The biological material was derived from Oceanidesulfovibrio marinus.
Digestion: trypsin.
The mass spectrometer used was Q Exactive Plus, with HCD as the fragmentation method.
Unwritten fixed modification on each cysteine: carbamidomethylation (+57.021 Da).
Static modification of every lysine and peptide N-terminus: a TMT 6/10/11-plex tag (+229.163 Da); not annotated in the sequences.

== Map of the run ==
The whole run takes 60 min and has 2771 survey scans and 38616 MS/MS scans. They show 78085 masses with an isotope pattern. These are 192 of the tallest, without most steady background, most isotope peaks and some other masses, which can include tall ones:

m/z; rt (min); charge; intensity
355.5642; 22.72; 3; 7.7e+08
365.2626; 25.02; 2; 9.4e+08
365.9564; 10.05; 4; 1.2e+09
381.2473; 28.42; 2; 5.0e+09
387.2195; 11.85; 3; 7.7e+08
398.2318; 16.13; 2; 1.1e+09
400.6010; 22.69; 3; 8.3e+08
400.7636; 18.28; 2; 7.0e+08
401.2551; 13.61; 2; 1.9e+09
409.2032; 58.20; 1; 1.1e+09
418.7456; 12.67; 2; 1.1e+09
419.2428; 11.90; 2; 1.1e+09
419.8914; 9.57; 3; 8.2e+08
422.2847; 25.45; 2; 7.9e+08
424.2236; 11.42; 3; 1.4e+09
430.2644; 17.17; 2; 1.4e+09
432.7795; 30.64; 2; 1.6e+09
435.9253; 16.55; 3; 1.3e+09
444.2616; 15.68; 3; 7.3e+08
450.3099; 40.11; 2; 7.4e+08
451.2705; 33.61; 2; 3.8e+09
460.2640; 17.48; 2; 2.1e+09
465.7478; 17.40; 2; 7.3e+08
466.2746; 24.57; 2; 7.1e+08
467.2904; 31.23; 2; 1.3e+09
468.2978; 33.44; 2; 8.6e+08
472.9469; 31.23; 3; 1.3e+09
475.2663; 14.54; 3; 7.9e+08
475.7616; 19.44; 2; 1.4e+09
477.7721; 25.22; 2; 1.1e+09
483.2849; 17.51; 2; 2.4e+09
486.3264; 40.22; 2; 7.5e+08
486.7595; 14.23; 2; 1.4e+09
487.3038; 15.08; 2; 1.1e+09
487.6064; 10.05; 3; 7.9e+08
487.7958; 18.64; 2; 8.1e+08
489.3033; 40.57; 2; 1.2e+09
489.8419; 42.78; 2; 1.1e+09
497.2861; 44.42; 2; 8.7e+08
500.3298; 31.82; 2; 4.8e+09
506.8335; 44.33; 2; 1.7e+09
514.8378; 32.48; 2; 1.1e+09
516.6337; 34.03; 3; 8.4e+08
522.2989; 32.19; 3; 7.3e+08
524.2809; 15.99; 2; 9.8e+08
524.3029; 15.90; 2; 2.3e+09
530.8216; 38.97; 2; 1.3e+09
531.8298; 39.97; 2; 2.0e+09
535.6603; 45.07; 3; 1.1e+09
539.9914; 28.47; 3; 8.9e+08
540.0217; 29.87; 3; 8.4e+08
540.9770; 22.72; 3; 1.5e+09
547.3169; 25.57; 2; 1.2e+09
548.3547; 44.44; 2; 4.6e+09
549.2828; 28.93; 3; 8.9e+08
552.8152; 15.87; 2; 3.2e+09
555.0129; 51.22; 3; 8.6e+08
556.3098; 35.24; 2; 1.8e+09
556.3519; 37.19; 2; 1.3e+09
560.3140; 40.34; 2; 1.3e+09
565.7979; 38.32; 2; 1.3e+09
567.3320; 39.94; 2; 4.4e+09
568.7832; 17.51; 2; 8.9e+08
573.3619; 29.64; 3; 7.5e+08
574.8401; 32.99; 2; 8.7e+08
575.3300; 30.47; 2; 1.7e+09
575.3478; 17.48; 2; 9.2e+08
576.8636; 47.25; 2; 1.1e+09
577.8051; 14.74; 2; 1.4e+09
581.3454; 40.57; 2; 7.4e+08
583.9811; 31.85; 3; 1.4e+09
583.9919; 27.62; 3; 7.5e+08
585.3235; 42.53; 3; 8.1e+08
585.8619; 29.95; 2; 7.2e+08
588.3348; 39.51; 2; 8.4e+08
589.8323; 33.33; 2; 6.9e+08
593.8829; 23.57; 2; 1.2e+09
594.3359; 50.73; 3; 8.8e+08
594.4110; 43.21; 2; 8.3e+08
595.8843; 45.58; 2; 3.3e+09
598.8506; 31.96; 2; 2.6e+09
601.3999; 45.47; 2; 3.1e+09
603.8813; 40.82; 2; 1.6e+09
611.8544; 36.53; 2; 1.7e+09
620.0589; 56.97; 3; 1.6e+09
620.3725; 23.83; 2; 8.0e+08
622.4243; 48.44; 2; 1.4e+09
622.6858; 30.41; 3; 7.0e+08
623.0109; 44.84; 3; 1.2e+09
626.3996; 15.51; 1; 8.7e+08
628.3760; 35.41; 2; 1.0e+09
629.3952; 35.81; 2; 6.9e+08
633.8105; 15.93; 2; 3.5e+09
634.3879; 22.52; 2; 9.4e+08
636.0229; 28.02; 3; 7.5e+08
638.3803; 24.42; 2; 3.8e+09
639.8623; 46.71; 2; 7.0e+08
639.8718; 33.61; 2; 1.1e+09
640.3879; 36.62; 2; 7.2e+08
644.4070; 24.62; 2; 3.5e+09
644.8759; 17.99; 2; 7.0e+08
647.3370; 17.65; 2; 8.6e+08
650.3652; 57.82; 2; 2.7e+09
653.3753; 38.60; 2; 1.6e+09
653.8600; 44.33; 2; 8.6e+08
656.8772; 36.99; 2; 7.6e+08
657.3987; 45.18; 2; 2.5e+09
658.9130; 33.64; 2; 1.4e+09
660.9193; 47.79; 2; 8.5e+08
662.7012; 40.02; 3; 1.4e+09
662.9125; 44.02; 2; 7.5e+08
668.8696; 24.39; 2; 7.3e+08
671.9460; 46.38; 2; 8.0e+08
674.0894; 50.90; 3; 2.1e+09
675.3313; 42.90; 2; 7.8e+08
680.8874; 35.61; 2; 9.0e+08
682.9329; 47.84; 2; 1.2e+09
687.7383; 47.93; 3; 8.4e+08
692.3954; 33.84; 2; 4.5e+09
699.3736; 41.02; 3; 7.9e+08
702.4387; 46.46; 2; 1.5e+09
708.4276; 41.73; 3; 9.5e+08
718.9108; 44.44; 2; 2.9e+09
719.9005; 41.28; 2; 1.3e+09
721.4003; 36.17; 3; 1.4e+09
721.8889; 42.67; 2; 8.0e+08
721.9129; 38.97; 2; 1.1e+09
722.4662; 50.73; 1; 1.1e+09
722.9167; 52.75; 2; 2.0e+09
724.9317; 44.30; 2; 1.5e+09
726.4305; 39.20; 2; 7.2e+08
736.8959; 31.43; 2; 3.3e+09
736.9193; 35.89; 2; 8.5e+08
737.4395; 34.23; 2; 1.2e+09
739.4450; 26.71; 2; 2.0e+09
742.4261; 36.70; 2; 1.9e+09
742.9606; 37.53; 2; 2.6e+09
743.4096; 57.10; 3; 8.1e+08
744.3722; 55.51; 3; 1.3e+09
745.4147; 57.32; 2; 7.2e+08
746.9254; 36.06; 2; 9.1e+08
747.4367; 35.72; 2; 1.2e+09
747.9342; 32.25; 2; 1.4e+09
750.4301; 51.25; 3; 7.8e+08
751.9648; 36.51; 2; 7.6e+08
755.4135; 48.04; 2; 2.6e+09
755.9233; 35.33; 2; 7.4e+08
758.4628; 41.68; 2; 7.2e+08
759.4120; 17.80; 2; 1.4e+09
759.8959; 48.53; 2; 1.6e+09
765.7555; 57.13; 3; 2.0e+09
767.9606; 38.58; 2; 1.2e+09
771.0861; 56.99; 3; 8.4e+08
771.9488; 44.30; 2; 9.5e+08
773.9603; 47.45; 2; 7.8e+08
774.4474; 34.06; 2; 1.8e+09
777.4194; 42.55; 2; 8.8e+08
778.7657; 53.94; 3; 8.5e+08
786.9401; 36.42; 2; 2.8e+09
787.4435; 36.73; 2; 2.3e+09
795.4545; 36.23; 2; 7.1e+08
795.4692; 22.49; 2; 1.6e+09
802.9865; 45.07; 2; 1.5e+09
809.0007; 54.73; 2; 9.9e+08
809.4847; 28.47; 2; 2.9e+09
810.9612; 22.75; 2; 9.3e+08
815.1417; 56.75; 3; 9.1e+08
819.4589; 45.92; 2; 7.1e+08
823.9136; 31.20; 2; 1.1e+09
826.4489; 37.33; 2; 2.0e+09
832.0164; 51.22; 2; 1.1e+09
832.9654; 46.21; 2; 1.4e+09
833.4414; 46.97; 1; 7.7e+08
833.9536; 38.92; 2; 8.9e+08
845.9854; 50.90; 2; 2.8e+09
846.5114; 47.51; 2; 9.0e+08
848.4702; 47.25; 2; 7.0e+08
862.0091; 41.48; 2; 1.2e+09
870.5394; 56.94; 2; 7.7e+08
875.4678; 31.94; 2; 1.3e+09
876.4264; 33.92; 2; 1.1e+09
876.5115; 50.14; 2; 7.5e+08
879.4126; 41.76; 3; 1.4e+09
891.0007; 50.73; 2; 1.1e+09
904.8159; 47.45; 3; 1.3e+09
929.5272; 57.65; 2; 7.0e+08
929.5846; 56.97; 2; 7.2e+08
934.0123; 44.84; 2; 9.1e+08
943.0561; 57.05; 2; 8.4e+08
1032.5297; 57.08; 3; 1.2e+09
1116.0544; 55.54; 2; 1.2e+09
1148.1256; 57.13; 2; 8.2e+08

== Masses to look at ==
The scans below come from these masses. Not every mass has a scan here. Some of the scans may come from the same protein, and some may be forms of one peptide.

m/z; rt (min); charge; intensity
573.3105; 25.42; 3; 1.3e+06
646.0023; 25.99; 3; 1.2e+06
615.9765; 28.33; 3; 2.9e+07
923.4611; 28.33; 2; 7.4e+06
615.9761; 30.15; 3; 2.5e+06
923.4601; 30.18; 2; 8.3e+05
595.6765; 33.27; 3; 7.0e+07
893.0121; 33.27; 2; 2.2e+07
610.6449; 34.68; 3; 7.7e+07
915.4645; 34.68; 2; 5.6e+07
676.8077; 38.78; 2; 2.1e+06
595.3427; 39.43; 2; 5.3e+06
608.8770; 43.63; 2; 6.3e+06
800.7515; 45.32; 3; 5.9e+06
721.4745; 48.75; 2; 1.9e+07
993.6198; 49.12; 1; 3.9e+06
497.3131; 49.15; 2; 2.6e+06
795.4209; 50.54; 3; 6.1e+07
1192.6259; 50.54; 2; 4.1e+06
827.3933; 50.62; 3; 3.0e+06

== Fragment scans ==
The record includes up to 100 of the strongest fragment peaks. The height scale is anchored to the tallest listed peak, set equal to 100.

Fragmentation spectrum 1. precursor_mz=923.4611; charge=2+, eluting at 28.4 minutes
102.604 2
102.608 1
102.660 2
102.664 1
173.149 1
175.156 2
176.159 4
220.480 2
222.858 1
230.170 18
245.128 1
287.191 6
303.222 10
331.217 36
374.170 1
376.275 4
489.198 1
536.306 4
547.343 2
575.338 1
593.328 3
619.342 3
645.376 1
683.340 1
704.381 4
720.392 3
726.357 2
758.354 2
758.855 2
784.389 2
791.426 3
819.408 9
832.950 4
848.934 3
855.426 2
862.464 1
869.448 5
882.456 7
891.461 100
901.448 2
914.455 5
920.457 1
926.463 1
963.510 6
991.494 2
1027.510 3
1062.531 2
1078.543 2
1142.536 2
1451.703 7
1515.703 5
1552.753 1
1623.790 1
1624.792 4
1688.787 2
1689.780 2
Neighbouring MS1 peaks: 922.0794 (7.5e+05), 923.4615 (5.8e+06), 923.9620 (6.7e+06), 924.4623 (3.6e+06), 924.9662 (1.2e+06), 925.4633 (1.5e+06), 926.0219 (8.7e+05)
Marked peaks:
- y1, 376.275
- y2, 536.306
- y3, 683.340
- y4, 784.389
- y5, 855.426
- y6, 926.463
- y7, 1027.510
- y8, 1142.536
- y11, 1515.703
- y11²⁺, 758.354
- b1, 331.217
- b3, 575.338
- b4, 704.381
- b5, 819.408
- b6, 920.457
- b7, 991.494
- b8, 1062.531
- y3-CH4SO, 619.342
- y4-CH4SO, 720.392
- y5-CH4SO, 791.426
- y6-CH4SO, 862.464
- y7-CH4SO, 963.510
- y8-CH4SO, 1078.543
- y11-CH4SO, 1451.703
- y11-CH4SO²⁺, 726.357
- a1, 303.222
- a3, 547.343
- precursor-CH4SO²⁺, 891.461
- precursor-H2O²⁺, 914.455
- int. PFE, 374.170
- int. PFED, 489.198
- cleaved tag, 230.170
- y11²⁺ isotope, 758.855
Top hit: TPFEDTAATM[Oxidation]CK
Certainty: 99%
Source protein: Aldo/keto reductase (DQK91_07495, A0A6P1ZMS0)

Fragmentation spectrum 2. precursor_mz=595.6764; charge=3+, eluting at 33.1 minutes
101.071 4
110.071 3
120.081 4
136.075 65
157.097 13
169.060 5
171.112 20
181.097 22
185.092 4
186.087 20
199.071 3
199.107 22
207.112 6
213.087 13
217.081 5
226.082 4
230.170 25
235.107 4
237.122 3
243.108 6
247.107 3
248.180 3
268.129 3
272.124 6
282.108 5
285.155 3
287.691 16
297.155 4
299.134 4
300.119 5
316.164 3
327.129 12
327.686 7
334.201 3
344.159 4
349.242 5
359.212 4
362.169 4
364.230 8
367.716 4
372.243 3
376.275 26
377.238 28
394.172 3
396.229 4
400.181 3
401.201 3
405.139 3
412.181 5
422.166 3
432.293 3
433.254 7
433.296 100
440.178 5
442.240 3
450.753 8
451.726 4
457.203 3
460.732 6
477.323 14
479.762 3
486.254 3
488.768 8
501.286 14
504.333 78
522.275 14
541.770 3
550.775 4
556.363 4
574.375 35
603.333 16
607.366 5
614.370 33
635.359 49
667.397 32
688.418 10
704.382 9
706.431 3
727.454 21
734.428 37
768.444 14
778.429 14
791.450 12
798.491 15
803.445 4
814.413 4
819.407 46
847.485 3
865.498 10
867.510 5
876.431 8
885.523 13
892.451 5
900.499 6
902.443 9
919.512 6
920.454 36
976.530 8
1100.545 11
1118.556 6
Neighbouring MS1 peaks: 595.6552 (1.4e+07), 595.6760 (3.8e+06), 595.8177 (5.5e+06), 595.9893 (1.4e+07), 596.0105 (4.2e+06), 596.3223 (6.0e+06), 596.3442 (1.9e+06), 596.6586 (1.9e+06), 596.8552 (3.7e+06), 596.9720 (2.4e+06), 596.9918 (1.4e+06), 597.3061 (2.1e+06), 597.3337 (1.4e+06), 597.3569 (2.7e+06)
Marked peaks:
- y1, 376.275
- y2, 477.323
- y3, 574.375
- y3²⁺, 287.691
- y4, 688.418
- y5, 803.445
- y6, 900.499
- y6²⁺, 450.753
- b2, 372.243
- b3, 501.286
- b4, 614.370
- b5, 727.454
- b6, 798.491
- b7, 885.523
- y3-H2O, 556.363
- y6-NH3²⁺, 442.240
- b7-H2O, 867.510
- cleaved tag, 230.170
Top hit: AAEILASPDNPTK
Certainty: 99%
Source protein: Cofactor-independent phosphoglycerate mutase (DQK91_00455, A0A6M4XB28)
Probably mixed in: FPETDTPTYAGK (3+), giving y2 433.296, y3 504.333, b3 603.333, y4 667.397, b4 704.382, y5 768.444, b5 819.407, y6 865.498, b6 920.454, b8 1118.556

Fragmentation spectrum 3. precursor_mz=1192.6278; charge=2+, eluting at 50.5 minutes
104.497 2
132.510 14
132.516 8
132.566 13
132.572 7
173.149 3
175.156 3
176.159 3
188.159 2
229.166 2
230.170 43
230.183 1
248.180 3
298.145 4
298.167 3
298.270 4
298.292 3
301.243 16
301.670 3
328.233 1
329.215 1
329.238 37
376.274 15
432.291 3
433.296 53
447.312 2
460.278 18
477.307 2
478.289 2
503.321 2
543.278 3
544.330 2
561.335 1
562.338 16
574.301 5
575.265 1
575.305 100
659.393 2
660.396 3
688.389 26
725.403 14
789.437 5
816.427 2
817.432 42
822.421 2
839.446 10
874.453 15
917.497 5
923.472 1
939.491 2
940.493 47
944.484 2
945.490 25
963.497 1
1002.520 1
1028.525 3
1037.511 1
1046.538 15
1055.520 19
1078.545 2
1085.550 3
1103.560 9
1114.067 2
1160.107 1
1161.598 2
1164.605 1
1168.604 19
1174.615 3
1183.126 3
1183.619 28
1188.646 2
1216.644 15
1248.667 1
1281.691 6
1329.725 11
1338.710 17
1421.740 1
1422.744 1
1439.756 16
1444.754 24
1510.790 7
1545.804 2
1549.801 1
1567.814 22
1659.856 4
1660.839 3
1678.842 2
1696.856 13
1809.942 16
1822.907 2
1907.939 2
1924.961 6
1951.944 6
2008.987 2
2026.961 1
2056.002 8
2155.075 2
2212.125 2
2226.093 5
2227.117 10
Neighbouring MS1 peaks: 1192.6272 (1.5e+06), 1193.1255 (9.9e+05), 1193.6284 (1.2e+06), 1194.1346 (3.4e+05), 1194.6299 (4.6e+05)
Marked peaks:
- y1, 376.274
- y2, 433.296
- y3, 562.338
- y4, 725.403
- y5, 839.446
- y6, 940.493
- y7, 1055.520
- y8, 1168.604
- y9, 1281.691
- y10, 1338.710
- y11, 1439.756
- y12, 1510.790
- y13, 1567.814
- y14, 1696.856
- y15, 1809.942
- y16, 1924.961
- y17, 2056.002
- b1, 329.238
- b2, 460.278
- b3, 575.305
- b4, 688.389
- b5, 817.432
- b6, 874.453
- b7, 945.490
- b8, 1046.538
- b9, 1103.560
- b10, 1216.644
- b11, 1329.725
- b12, 1444.754
- b13, 1545.804
- b14, 1659.856
- b15, 1822.907
- b16, 1951.944
- b17, 2008.987
- y3-H2O, 544.330
- y5-NH3, 822.421
- y6-NH3, 923.472
- y7-H2O, 1037.511
- y11-H2O, 1421.740
- y13-H2O, 1549.801
- y14-H2O, 1678.842
- y16-NH3, 1907.939
- b9-H2O, 1085.550
- a1, 301.243
- a4, 660.396
- a5, 789.437
- a7, 917.497
- a10, 1188.646
- precursor-H2O²⁺, 1183.619
- cleaved tag, 230.170
- y11-H2O isotope, 1422.744
Top hit: VMDIEGATGLLDTNYEGK
Certainty: 99%
Source protein: Cofactor-independent phosphoglycerate mutase (DQK91_00455, A0A6M4XB28)

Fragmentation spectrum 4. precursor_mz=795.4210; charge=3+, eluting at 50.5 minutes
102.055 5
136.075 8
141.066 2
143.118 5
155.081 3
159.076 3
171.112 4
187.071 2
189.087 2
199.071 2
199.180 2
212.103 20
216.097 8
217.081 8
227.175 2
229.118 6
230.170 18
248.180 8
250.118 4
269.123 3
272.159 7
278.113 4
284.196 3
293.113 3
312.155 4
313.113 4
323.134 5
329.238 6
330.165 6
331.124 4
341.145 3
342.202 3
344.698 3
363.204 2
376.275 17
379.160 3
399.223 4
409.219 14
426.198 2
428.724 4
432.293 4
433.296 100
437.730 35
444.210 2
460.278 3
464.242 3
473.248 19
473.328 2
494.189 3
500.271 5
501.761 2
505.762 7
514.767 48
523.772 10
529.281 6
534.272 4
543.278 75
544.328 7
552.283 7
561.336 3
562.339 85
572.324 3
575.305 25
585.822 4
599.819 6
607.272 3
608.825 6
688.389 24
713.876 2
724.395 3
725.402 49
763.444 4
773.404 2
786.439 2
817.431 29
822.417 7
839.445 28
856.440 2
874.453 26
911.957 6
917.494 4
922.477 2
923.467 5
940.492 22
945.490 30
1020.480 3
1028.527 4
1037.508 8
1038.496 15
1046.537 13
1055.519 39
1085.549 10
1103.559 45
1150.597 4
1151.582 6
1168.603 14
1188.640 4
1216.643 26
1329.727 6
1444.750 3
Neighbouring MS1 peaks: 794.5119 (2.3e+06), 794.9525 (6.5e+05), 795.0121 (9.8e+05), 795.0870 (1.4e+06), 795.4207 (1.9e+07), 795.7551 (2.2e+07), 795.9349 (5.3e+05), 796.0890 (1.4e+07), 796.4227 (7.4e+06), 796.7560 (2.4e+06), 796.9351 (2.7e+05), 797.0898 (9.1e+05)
The same neutral mass as scan 3, at another charge and at about the same time. Recurring here: that scan's y1, y2, y3, y4, y5, y6, y7 and y8.
Marked peaks:
- y1, 376.275
- y2, 433.296
- y3, 562.339
- y4, 725.402
- y4²⁺, 363.204
- y5, 839.445
- y6, 940.492
- y7, 1055.519
- y8, 1168.603
- b1, 329.238
- b2, 460.278
- b3, 575.305
- b4, 688.389
- b5, 817.431
- b6, 874.453
- b7, 945.490
- b8, 1046.537
- b9, 1103.559
- b10, 1216.643
- b11, 1329.727
- b12, 1444.750
- y3-H2O, 544.328
- y5-NH3, 822.417
- y6-H2O, 922.477
- y6-NH3, 923.467
- y7-H2O, 1037.508
- y7-NH3, 1038.496
- y8-H2O, 1150.597
- y8-NH3, 1151.582
- b6-H2O, 856.440
- b9-H2O, 1085.549
- a7, 917.494
- a10, 1188.640
- int. TG-H2O, 141.066
- int. GL-CO, 143.118
- int. TG, 159.076
- int. GL, 171.112
- int. EG, 187.071
- int. DT-CO, 189.087
- int. DT-H2O, 199.071
- int. LL-CO, 199.180
- int. TN, 216.097
- int. DT, 217.081
- int. LL, 227.175
- int. DI, 229.118
- int. NY-CO, 250.118
- int. TGL, 272.159
- int. NY, 278.113
- int. GLL, 284.196
- int. YE, 293.113
- int. LDT-H2O, 312.155
- int. DTN-H2O, 313.113
- int. LDT, 330.165
- int. DTN, 331.124
- int. LLD, 342.202
- int. TNY, 379.160
- int. GLLD, 399.223
- int. LDTN, 444.210
- int. DTNY, 494.189
- immonium E, 102.055
- immonium Y, 136.075
- cleaved tag, 230.170
Top hit: VMDIEGATGLLDTNYEGK
Certainty: 99%
Source protein: Cofactor-independent phosphoglycerate mutase (DQK91_00455, A0A6M4XB28)

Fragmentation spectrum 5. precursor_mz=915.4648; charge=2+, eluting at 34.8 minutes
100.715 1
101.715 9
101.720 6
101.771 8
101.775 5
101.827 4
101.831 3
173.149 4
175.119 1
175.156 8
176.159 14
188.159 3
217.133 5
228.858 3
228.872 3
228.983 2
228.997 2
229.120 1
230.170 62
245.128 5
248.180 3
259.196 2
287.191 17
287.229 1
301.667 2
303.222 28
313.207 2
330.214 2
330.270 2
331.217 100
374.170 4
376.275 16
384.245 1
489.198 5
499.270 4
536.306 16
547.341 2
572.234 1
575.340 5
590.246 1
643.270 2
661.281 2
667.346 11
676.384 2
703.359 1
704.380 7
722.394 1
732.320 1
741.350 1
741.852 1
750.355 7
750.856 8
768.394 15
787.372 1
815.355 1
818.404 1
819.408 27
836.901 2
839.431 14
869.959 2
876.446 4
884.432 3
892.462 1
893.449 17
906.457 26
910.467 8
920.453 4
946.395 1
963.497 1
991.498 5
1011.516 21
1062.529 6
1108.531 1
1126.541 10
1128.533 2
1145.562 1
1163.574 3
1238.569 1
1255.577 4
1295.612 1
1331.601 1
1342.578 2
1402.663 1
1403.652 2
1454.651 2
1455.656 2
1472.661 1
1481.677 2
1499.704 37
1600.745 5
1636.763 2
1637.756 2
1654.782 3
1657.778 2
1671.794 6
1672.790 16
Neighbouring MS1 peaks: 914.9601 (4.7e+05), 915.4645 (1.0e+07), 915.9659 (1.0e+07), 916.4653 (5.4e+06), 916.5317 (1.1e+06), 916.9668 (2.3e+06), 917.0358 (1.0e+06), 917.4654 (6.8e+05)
Relative to scan 1, this peptide measures about 15.99 Da lighter. Recurring here: scan 1's b3, b4, b5, b6, b7, b8, y1 and y2. Moved by the same mass: that scan's y3 to 667.346, y4 to 768.394, y5 to 839.431, y6 to 910.467, y7 to 1011.516.
Marked peaks:
- y1, 376.275
- y2, 536.306
- y3, 667.346
- y4, 768.394
- y5, 839.431
- y6, 910.467
- y7, 1011.516
- y8, 1126.541
- y9, 1255.577
- y10, 1402.663
- y11, 1499.704
- y11²⁺, 750.355
- b1, 331.217
- b3, 575.340
- b4, 704.380
- b5, 819.408
- b6, 920.453
- b7, 991.498
- b8, 1062.529
- b9, 1163.574
- b11, 1454.651
- y6-H2O, 892.462
- y6-NH3, 893.449
- y8-H2O, 1108.531
- y9-NH3, 1238.569
- y11-H2O²⁺, 741.350
- b9-H2O, 1145.562
- a1, 303.222
- a3, 547.341
- a4, 676.384
- a7, 963.497
- precursor-H2O²⁺, 906.457
- int. PF-CO, 217.133
- int. PF, 245.128
- int. PFE, 374.170
- int. PFED, 489.198
- int. PFEDT, 590.246
- int. PFEDTA, 661.281
- cleaved tag, 230.170
- y11-H2O²⁺ isotope, 741.852
- y11²⁺ isotope, 750.856
- b11 isotope, 1455.656
Top hit: TPFEDTAATMCK
Certainty: 99%
Source protein: Aldo/keto reductase (DQK91_07495, A0A6P1ZMS0)

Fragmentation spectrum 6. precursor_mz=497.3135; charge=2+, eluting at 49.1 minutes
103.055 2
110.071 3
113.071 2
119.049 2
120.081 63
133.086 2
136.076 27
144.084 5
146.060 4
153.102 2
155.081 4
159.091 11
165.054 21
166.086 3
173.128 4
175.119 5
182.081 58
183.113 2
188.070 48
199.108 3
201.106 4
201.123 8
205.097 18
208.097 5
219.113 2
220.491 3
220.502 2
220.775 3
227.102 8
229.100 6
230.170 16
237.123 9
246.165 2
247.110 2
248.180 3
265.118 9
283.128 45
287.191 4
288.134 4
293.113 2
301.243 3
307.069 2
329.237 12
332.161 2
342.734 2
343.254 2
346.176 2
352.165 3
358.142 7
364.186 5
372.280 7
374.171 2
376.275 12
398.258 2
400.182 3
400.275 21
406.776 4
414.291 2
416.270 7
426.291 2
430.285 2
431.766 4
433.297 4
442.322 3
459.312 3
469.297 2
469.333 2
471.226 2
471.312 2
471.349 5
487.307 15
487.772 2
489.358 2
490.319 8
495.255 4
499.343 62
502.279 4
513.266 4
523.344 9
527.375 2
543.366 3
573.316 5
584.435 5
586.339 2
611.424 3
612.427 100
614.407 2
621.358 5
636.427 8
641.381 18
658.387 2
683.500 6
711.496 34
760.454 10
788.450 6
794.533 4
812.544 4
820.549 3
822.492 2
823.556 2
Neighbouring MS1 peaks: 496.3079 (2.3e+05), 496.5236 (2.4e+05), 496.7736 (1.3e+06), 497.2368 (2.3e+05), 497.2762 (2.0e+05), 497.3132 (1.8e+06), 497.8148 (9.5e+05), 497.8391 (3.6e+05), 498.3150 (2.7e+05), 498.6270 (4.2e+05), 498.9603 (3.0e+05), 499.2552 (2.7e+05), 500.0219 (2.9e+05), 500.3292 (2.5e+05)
Marked peaks:
- y1, 182.081
- y2, 283.128
- b1, 287.191
- b2, 400.275
- b3, 499.343
- b4, 612.427
- b5, 711.496
- b6, 812.544
- y2-H2O, 265.118
- y3-H2O, 364.186
- b6-H2O, 794.533
- a2, 372.280
- a3, 471.349
- a4, 584.435
- a5, 683.500
- int. VT-CO, 173.128
- int. VT-H2O, 183.113
- int. VT, 201.123
- immonium Y, 136.076
- cleaved tag, 230.170
Top hit: GIVLVTY
Certainty: 98%
Source protein: Aldo/keto reductase (DQK91_07495, A0A6P1ZMS0)

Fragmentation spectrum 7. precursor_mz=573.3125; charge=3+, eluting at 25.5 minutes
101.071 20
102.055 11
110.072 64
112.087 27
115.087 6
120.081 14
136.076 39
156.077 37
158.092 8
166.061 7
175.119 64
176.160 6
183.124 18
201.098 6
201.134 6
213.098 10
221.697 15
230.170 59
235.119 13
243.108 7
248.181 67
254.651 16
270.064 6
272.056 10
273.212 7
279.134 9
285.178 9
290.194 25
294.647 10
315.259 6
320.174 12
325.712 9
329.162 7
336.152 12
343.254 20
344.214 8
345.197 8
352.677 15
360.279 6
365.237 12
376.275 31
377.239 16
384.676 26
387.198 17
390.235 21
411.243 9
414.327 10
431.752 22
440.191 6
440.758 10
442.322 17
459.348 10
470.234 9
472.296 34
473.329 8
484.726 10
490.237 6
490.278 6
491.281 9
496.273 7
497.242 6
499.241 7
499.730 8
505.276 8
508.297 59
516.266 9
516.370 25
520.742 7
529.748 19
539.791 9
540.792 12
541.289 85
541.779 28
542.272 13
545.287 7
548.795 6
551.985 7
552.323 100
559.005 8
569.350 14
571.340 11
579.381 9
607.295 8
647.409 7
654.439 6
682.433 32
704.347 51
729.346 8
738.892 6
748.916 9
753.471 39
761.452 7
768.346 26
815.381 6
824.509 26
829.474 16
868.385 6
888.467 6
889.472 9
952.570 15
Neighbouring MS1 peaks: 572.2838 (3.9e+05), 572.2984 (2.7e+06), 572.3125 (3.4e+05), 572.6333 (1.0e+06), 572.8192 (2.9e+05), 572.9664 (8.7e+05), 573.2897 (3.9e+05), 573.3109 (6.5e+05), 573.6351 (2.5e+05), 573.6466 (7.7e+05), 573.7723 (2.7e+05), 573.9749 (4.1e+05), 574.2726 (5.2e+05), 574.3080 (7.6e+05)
Marked peaks: -
Top hit: unassigned
Some peaks fit a peptide that may have been co-isolated: LEPLAAQPHM[Oxidation]PDR (3+), giving y1 175.119, y3 387.198, b2 472.296, b3 569.350, b4 682.433, b5 753.471, y6 768.346, b6 824.509, b7 952.570

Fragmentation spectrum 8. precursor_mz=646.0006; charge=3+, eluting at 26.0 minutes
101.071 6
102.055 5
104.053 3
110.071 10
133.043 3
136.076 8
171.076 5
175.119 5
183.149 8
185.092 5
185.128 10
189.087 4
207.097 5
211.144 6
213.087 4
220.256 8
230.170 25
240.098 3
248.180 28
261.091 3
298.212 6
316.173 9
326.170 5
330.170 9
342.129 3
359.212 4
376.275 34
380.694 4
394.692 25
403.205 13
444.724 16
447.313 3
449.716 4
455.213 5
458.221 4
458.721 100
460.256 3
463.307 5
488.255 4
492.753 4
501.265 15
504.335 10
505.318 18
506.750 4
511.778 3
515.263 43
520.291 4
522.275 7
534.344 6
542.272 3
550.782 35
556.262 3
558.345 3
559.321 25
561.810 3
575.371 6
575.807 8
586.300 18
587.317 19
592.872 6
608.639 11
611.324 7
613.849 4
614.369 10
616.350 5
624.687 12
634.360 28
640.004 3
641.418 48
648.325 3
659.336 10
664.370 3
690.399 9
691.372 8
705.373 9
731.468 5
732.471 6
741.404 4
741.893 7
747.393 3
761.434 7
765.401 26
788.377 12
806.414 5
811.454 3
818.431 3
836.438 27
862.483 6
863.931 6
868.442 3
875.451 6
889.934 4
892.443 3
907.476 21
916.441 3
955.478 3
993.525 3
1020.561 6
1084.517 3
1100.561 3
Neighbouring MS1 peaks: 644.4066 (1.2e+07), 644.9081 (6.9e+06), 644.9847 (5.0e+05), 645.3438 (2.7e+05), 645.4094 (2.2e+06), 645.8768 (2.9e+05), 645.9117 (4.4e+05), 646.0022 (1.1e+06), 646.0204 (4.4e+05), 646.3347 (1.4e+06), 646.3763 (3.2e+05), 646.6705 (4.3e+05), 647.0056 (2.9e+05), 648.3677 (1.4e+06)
Marked peaks:
- y1, 376.275
- y2, 505.318
- y3, 634.360
- y4, 765.401
- y5, 836.438
- y6, 907.476
- y7, 1020.561
- b1, 359.212
- b2, 522.275
- b3, 659.336
- b3²⁺, 330.170
- b4, 788.377
- b4²⁺, 394.692
- b5, 916.441
- b5²⁺, 458.721
- b6²⁺, 515.263
- b7, 1100.561
- b7²⁺, 550.782
- b8²⁺, 586.300
- y3-H2O, 616.350
- y4-H2O, 747.393
- y5-H2O, 818.431
- b5-H2O²⁺, 449.716
- b6-NH3²⁺, 506.750
- b7-NH3²⁺, 542.272
- int. LA, 185.128
- int. ME, 261.091
- immonium Q, 101.071
- immonium E, 102.055
- immonium M, 104.053
- immonium H, 110.071
- immonium Y, 136.076
- cleaved tag, 230.170
Top hit: EYHEQLAAMEEK
Certainty: 99%
Source protein: Uncharacterized protein (E8L03_09015, A0ABX6NEM5)

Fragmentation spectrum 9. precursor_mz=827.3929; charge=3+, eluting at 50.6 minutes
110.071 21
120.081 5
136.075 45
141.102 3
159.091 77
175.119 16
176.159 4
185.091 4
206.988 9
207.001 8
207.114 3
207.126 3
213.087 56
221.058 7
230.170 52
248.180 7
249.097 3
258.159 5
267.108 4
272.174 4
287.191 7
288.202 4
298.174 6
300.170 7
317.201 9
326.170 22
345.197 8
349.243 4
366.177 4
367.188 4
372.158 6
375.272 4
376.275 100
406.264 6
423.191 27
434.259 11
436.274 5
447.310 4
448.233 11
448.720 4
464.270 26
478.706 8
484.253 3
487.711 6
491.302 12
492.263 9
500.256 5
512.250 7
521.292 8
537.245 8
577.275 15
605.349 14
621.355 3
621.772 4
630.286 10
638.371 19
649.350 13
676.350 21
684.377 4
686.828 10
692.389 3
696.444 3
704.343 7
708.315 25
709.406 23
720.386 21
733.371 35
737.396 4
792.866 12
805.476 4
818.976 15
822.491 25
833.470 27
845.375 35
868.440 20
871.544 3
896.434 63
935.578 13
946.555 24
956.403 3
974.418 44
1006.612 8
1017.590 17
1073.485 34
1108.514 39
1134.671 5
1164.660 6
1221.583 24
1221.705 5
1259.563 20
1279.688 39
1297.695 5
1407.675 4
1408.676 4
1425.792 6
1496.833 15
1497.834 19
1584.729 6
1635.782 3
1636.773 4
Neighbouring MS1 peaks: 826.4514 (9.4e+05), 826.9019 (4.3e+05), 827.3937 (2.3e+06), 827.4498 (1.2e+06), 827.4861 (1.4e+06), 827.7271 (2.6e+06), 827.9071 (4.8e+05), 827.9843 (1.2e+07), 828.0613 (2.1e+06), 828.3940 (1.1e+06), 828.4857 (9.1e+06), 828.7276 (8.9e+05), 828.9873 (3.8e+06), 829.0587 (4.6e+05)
Marked peaks:
- y1, 175.119
- y2, 288.202
- y3, 448.233
- y4, 577.275
- y5, 708.315
- y6, 845.375
- y6²⁺, 423.191
- y7, 974.418
- y7²⁺, 487.711
- y8, 1073.485
- y8²⁺, 537.245
- y9, 1259.563
- y9²⁺, 630.286
- y10²⁺, 686.828
- y12, 1584.729
- y12²⁺, 792.866
- b1, 317.201
- b2, 464.270
- b4, 676.350
- b5, 733.371
- b6, 896.434
- b8, 1108.514
- b10, 1407.675
- b12, 1635.782
- y7-H2O, 956.403
- y7-H2O²⁺, 478.706
- y9-NH3²⁺, 621.772
- a2, 436.274
- a6, 868.440
- int. PD-CO, 185.091
- int. PD, 213.087
- int. EH-H2O, 249.097
- int. EH, 267.108
- int. LW-CO, 272.174
- int. LW, 300.170
- int. PDL, 326.170
- int. VEH, 366.177
- int. PDLW, 512.250
- immonium H, 110.071
- immonium F, 120.081
- immonium Y, 136.075
- immonium W, 159.091
- cleaved tag, 230.170
- b10 isotope, 1408.676
- b12 isotope, 1636.773
Top hit: SFPDGYPDLWVEHMECLR
Certainty: 99%
Source protein: Ribose-phosphate pyrophosphokinase N-terminal domain-containing protein (DQK91_15305, A0A6P1ZEY5)

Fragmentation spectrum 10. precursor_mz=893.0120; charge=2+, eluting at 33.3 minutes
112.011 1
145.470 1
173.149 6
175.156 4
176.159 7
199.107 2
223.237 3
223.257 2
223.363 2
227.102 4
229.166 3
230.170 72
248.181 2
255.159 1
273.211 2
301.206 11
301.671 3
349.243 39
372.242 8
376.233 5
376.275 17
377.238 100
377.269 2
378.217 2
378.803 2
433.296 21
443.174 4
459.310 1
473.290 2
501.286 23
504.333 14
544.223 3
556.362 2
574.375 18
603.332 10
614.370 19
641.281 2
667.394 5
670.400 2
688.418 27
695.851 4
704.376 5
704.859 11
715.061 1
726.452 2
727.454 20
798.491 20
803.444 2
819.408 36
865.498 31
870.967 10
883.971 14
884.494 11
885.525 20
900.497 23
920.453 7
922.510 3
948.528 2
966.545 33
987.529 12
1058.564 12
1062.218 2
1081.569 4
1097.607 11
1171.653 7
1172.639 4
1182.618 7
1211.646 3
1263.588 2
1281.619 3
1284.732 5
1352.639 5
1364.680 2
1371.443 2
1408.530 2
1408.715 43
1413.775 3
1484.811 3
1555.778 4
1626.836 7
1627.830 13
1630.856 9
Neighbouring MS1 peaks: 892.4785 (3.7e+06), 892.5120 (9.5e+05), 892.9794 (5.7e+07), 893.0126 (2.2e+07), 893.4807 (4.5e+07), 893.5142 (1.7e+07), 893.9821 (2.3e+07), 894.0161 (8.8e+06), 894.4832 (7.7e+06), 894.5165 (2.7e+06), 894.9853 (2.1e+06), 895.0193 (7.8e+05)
Same neutral mass as scan 2, at another charge and at about the same time. Shared peaks include scan 2's b5, b6, b7, y1, y3, y4, y5 and y6.
Marked peaks:
- y1, 376.275
- y3, 574.375
- y4, 688.418
- y5, 803.444
- y6, 900.497
- y7, 987.529
- y8, 1058.564
- y9, 1171.653
- y10, 1284.732
- y11, 1413.775
- y12, 1484.811
- b1, 301.206
- b2, 372.242
- b3, 501.286
- b4, 614.370
- b5, 727.454
- b6, 798.491
- b7, 885.525
- b9, 1097.607
- b10, 1211.646
- y2-H2O, 459.310
- y3-H2O, 556.362
- a1, 273.211
- a3, 473.290
- precursor-NH3²⁺, 884.494
- cleaved tag, 230.170
Top hit: AAEILASPDNPTK
Certainty: 99%
Source protein: Cofactor-independent phosphoglycerate mutase (DQK91_00455, A0A6M4XB28)

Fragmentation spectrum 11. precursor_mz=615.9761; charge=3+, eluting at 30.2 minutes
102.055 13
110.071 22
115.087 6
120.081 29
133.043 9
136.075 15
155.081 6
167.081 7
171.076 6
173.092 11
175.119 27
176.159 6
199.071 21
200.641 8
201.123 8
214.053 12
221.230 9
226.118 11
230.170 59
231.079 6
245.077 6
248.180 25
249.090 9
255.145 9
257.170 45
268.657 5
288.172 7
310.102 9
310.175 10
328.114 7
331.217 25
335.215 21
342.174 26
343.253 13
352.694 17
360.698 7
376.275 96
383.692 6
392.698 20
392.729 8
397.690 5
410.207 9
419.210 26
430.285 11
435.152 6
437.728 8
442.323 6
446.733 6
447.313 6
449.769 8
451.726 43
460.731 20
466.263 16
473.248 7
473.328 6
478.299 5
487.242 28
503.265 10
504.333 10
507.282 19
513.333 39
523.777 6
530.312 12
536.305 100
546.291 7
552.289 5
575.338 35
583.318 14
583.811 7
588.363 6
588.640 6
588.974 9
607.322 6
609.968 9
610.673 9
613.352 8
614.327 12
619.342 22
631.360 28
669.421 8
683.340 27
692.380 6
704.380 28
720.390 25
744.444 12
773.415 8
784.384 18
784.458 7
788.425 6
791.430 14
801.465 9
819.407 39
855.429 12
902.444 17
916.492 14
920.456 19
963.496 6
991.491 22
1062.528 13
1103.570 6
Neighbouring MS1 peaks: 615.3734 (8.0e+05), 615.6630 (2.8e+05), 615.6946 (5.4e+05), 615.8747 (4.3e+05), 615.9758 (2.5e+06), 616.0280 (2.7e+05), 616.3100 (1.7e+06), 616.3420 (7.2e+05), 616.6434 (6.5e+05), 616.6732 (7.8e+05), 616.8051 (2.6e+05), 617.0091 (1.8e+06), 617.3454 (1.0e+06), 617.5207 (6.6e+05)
The same neutral mass as scan 1, at another charge, but 2 min later. Shared peaks include that scan's b6, b7, b8, y1, y2, y3, y4 and y5.
Marked peaks:
- y1, 376.275
- y2, 536.305
- y2²⁺, 268.657
- y3, 683.340
- y3²⁺, 342.174
- y4, 784.384
- y4²⁺, 392.698
- y5, 855.429
- b1, 331.217
- b3, 575.338
- b4, 704.380
- b5, 819.407
- b6, 920.456
- b7, 991.491
- b8, 1062.528
- y3-CH4SO, 619.342
- y3-CH4SO²⁺, 310.175
- y4-CH4SO, 720.390
- y4-CH4SO²⁺, 360.698
- y4-H2O²⁺, 383.692
- y5-CH4SO, 791.430
- y5-H2O²⁺, 419.210
- b6-H2O, 902.444
- a7, 963.496
- precursor-H2O³⁺, 609.968
- immonium E, 102.055
- immonium F, 120.081
- immonium C(cam), 133.043
- cleaved tag, 230.170
Top hit: TPFEDTAATM[Oxidation]CK
Certainty: 99%
Source protein: Aldo/keto reductase (DQK91_07495, A0A6P1ZMS0)

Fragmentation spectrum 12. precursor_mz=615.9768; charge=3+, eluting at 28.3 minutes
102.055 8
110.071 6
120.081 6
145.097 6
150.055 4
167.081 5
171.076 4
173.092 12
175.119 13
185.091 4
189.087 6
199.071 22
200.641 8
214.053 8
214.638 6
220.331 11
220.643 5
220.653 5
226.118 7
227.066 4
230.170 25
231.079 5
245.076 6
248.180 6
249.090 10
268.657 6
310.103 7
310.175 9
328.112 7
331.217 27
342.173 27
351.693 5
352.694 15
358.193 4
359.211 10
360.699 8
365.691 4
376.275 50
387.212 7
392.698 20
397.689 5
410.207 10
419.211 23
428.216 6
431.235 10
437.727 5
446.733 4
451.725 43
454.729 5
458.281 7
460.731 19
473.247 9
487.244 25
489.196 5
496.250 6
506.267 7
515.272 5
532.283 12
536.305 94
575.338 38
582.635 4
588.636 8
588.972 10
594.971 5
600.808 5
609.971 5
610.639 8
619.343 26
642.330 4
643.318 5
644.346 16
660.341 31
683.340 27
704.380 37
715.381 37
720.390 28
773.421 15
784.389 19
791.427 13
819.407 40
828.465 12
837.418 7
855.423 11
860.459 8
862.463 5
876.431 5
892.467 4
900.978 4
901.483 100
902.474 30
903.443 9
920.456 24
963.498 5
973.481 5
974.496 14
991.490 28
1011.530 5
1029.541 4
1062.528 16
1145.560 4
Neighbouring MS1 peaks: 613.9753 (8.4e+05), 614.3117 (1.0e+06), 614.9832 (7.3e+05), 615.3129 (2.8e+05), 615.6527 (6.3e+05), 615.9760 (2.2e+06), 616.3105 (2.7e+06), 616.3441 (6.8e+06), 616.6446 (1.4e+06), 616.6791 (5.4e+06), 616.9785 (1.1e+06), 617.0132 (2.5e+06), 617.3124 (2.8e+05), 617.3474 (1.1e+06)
The same neutral mass as scan 1, in a different charge state and at about the same time. Recurring here: scan 1's b6, b7, b8, y1, y2, y3, y4 and y5.
Marked peaks:
- y1, 376.275
- y2, 536.305
- y2²⁺, 268.657
- y3, 683.340
- y3²⁺, 342.173
- y4, 784.389
- y4²⁺, 392.698
- y5, 855.423
- y5²⁺, 428.216
- b1, 331.217
- b3, 575.338
- b4, 704.380
- b5, 819.407
- b6, 920.456
- b7, 991.490
- b8, 1062.528
- y3-CH4SO, 619.343
- y3-CH4SO²⁺, 310.175
- y4-CH4SO, 720.390
- y4-CH4SO²⁺, 360.699
- y5-CH4SO, 791.427
- y5-H2O, 837.418
- y5-H2O²⁺, 419.211
- y6-CH4SO, 862.463
- y6-H2O²⁺, 454.729
- b7-H2O, 973.481
- b9-H2O, 1145.560
- a7, 963.498
- precursor-H2O³⁺, 609.971
- int. PFED, 489.196
- immonium E, 102.055
- immonium F, 120.081
- cleaved tag, 230.170
Top hit: TPFEDTAATM[Oxidation]CK
Certainty: 99%
Source protein: Aldo/keto reductase (DQK91_07495, A0A6P1ZMS0)

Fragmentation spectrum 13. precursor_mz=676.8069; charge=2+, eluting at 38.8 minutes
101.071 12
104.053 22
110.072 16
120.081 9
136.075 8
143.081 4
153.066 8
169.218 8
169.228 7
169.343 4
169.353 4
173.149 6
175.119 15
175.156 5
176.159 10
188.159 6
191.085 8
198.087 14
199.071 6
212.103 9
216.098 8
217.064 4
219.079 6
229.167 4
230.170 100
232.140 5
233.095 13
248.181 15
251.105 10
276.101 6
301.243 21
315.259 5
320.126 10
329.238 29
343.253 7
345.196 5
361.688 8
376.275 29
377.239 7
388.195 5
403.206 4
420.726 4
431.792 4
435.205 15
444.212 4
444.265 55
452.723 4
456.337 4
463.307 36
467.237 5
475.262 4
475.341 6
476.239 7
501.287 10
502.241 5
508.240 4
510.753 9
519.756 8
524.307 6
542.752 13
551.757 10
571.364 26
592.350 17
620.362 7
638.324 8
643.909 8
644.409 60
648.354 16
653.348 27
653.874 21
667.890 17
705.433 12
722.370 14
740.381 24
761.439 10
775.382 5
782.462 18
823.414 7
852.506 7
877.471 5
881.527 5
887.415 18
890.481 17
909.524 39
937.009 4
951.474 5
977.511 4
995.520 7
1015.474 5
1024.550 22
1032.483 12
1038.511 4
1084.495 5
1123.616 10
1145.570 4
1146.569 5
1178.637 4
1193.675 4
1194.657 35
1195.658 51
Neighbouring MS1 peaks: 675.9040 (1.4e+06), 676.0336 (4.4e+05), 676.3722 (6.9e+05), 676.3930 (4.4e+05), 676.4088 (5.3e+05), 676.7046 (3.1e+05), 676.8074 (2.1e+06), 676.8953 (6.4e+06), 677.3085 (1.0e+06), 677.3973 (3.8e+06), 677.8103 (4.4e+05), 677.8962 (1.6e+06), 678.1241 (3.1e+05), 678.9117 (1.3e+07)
Marked peaks:
- y2, 251.105
- b1, 377.239
- b2, 524.307
- b3, 653.348
- b4, 740.381
- b5, 887.415
- b6, 1015.474
- y2-H2O, 233.095
- y3-H2O, 320.126
- b4-H2O, 722.370
- b5-CH4SO, 823.414
- b6-CH4SO, 951.474
- b7-CH4SO, 1038.511
- b7-H2O, 1084.495
- immonium Q, 101.071
- immonium M, 104.053
- immonium F, 120.081
- cleaved tag, 230.170
Top hit: FFESM[Oxidation]QSMT
Certainty: 90%
Source protein: Uncharacterized protein (DQK91_14245, A0A6P1ZEN1)
Probably mixed in: ILDPNVLGAEHYQTAR (3+), giving y1 175.119, b2 456.337, y4 475.262, b3 571.364, y5 638.324, y6 775.382, b5 782.462, b6 881.527, y9 1032.483, y10 1145.570

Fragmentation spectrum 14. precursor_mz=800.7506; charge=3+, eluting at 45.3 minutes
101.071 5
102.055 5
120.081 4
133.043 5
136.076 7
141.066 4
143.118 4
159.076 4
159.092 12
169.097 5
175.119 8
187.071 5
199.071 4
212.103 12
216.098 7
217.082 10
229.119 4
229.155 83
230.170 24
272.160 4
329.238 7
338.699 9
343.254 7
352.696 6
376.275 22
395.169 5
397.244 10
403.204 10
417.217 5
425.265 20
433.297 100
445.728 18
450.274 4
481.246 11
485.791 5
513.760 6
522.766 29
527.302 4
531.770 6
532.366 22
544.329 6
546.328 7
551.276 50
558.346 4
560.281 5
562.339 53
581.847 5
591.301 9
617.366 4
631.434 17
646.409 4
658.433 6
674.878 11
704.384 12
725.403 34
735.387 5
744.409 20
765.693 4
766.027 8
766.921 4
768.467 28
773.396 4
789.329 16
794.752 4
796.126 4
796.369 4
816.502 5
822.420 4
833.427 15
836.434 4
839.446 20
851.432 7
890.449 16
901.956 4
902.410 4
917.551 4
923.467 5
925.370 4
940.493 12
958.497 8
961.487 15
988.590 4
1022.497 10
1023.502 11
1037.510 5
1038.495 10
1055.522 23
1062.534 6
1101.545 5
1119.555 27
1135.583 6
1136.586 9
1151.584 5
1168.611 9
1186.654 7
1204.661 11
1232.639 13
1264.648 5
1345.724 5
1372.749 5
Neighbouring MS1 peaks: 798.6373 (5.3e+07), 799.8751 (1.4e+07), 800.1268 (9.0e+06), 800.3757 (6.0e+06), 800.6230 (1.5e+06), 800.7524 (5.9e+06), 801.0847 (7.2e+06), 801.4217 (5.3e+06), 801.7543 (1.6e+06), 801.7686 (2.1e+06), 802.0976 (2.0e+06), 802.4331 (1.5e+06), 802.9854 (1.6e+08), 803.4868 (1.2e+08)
Compared with scan 4, the neutral mass is about 15.99 Da heavier. Recurring here: that scan's y1, y2, y3, y4, y5, y6, y7 and y8. Shifted by that mass: that scan's b3 to 591.301, b4 to 704.384, b5 to 833.427, b6 to 890.449, b7 to 961.487.
Marked peaks:
- y1, 376.275
- y2, 433.297
- y3, 562.339
- y4, 725.403
- y5, 839.446
- y6, 940.493
- y7, 1055.522
- y8, 1168.611
- b1, 329.238
- b3, 591.301
- b4, 704.384
- b5, 833.427
- b6, 890.449
- b7, 961.487
- b8, 1062.534
- b9, 1119.555
- b10, 1232.639
- b11, 1345.724
- y3-H2O, 544.329
- y5-NH3, 822.420
- y6-NH3, 923.467
- y7-H2O, 1037.510
- y7-NH3, 1038.495
- y8-NH3, 1151.584
- b3-CH4SO, 527.302
- b9-H2O, 1101.545
- precursor-H2O³⁺, 794.752
- int. TGL, 272.160
- immonium E, 102.055
- immonium Y, 136.076
- cleaved tag, 230.170
Top hit: VM[Oxidation]DIEGATGLLDTNYEGK
Certainty: 99%
Source protein: Cofactor-independent phosphoglycerate mutase (DQK91_00455, A0A6M4XB28)

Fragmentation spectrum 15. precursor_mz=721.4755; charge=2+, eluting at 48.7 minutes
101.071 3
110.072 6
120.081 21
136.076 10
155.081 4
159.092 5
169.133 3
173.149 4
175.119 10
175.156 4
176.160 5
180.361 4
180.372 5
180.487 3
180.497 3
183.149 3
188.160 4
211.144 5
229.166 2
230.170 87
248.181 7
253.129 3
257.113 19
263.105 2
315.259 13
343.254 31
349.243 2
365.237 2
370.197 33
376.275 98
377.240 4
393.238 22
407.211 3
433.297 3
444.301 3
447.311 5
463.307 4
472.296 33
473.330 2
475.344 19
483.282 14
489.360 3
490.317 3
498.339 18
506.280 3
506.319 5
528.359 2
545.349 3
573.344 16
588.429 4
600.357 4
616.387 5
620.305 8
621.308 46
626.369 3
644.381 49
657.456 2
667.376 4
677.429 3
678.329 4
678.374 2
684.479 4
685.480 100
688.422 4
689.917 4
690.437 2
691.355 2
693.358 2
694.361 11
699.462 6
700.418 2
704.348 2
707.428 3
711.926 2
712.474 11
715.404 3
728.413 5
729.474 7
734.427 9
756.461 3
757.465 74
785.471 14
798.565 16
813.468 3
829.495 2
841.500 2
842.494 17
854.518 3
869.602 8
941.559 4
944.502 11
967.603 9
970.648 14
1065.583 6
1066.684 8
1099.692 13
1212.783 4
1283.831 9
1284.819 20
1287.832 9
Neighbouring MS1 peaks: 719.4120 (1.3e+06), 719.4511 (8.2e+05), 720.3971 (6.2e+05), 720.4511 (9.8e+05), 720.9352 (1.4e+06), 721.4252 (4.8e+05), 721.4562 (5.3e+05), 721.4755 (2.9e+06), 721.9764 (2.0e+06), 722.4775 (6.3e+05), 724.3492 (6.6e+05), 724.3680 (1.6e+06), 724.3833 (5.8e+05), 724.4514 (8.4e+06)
Marked peaks:
- y1, 376.275
- y2, 475.344
- y3, 588.429
- y4, 685.480
- y5, 798.565
- y6, 869.602
- y7, 970.648
- y8, 1099.692
- b1, 343.254
- b2, 472.296
- b3, 573.344
- b4, 644.381
- b5, 757.465
- b6, 854.518
- b7, 967.603
- b4-H2O, 626.369
- a1, 315.259
- a2, 444.301
- a3, 545.349
- a4, 616.387
- a5, 729.474
- precursor-H2O²⁺, 712.474
- int. LP-CO, 183.149
- int. LP, 211.144
- cleaved tag, 230.170
Top hit: LETALPLVK
Certainty: 99%
Source protein: Ribose-phosphate pyrophosphokinase N-terminal domain-containing protein (DQK91_15305, A0A6P1ZEY5)

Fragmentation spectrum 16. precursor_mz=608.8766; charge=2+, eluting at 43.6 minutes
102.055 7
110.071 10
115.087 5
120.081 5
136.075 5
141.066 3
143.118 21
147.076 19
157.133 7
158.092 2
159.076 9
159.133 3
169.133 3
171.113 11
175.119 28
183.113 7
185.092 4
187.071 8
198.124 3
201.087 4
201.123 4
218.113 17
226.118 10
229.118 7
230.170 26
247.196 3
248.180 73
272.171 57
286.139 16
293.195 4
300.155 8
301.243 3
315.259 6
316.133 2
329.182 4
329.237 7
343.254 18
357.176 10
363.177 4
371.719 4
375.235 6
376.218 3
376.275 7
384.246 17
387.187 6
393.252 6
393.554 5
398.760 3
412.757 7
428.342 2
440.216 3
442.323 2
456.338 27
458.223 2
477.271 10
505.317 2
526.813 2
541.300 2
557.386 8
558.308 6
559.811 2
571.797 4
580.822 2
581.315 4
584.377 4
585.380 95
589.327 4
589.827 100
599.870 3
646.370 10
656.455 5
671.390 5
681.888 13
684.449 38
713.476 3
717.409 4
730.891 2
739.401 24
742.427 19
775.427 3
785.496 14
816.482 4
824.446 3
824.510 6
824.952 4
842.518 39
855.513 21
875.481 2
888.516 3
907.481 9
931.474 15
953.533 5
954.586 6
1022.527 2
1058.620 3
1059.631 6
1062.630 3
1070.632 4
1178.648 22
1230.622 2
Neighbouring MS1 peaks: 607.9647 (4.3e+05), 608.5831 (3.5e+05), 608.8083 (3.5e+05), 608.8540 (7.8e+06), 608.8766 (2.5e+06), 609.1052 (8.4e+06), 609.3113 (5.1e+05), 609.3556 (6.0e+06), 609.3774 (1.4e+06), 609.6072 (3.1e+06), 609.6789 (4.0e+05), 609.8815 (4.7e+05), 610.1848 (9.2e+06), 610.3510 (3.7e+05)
Marked peaks:
- y1, 175.119
- y3, 375.235
- y7, 775.427
- y8, 888.516
- b1, 329.237
- b2, 442.323
- b5, 713.476
- b6, 842.518
- y1-NH3, 158.092
- b6-H2O, 824.510
- a1, 301.243
- precursor-H2O²⁺, 599.870
- immonium E, 102.055
- cleaved tag, 230.170
Top hit: VLSLAESIR
Certainty: 90%
Source protein: Ribose-phosphate pyrophosphokinase N-terminal domain-containing protein (DQK91_15305, A0A6P1ZEY5)

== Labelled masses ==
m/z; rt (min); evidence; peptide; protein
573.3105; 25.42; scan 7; not assigned; -
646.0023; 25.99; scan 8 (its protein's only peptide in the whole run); EYHEQLAAMEEK; Uncharacterized protein (A0ABX6NEM5) (rests on one peptide)
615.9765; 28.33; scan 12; TPFEDTAATM[Oxidation]CK; Aldo/keto reductase (A0A6P1ZMS0)
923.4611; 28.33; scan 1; TPFEDTAATM[Oxidation]CK; Aldo/keto reductase (A0A6P1ZMS0)
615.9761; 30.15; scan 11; TPFEDTAATM[Oxidation]CK; Aldo/keto reductase (A0A6P1ZMS0)
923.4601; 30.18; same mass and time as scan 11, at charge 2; TPFEDTAATM[Oxidation]CK; Aldo/keto reductase (A0A6P1ZMS0)
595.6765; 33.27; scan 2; AAEILASPDNPTK; Cofactor-independent phosphoglycerate mutase (A0A6M4XB28)
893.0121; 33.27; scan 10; AAEILASPDNPTK; Cofactor-independent phosphoglycerate mutase (A0A6M4XB28)
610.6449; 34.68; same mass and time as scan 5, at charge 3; TPFEDTAATMCK; Aldo/keto reductase (A0A6P1ZMS0)
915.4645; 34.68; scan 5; TPFEDTAATMCK; Aldo/keto reductase (A0A6P1ZMS0)
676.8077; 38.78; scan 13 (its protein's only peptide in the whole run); FFESM[Oxidation]QSMT; Uncharacterized protein (A0A6P1ZEN1) (rests on one peptide)
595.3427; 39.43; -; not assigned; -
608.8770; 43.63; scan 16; VLSLAESIR; Ribose-phosphate pyrophosphokinase N-terminal domain-containing protein (A0A6P1ZEY5)
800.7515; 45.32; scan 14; VM[Oxidation]DIEGATGLLDTNYEGK; Cofactor-independent phosphoglycerate mutase (A0A6M4XB28)
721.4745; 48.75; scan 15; LETALPLVK; Ribose-phosphate pyrophosphokinase N-terminal domain-containing protein (A0A6P1ZEY5)
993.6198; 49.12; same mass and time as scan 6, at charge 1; GIVLVTY; Aldo/keto reductase (A0A6P1ZMS0)
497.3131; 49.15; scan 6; GIVLVTY; Aldo/keto reductase (A0A6P1ZMS0)
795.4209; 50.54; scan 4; VMDIEGATGLLDTNYEGK; Cofactor-independent phosphoglycerate mutase (A0A6M4XB28)
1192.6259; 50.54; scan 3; VMDIEGATGLLDTNYEGK; Cofactor-independent phosphoglycerate mutase (A0A6M4XB28)
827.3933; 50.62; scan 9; SFPDGYPDLWVEHMECLR; Ribose-phosphate pyrophosphokinase N-terminal domain-containing protein (A0A6P1ZEY5)

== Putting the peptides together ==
- Scans 1, 5, 6, 11 and 12: 2 peptides of Aldo/keto reductase (DQK91_07495, A0A6P1ZMS0). These scans cover residues 132-143 and 198-204 of its 329 residues.
- Scans 2, 3, 4, 10 and 14: 2 peptides of Cofactor-independent phosphoglycerate mutase (DQK91_00455, A0A6M4XB28). These scans cover residues 205-217 and 263-280 of its 411 residues.
- Scans 9, 15 and 16: 3 peptides of Ribose-phosphate pyrophosphokinase N-terminal domain-containing protein (DQK91_15305, A0A6P1ZEY5). These scans cover residues 33-50, 150-158 and 289-297 of its 306 residues.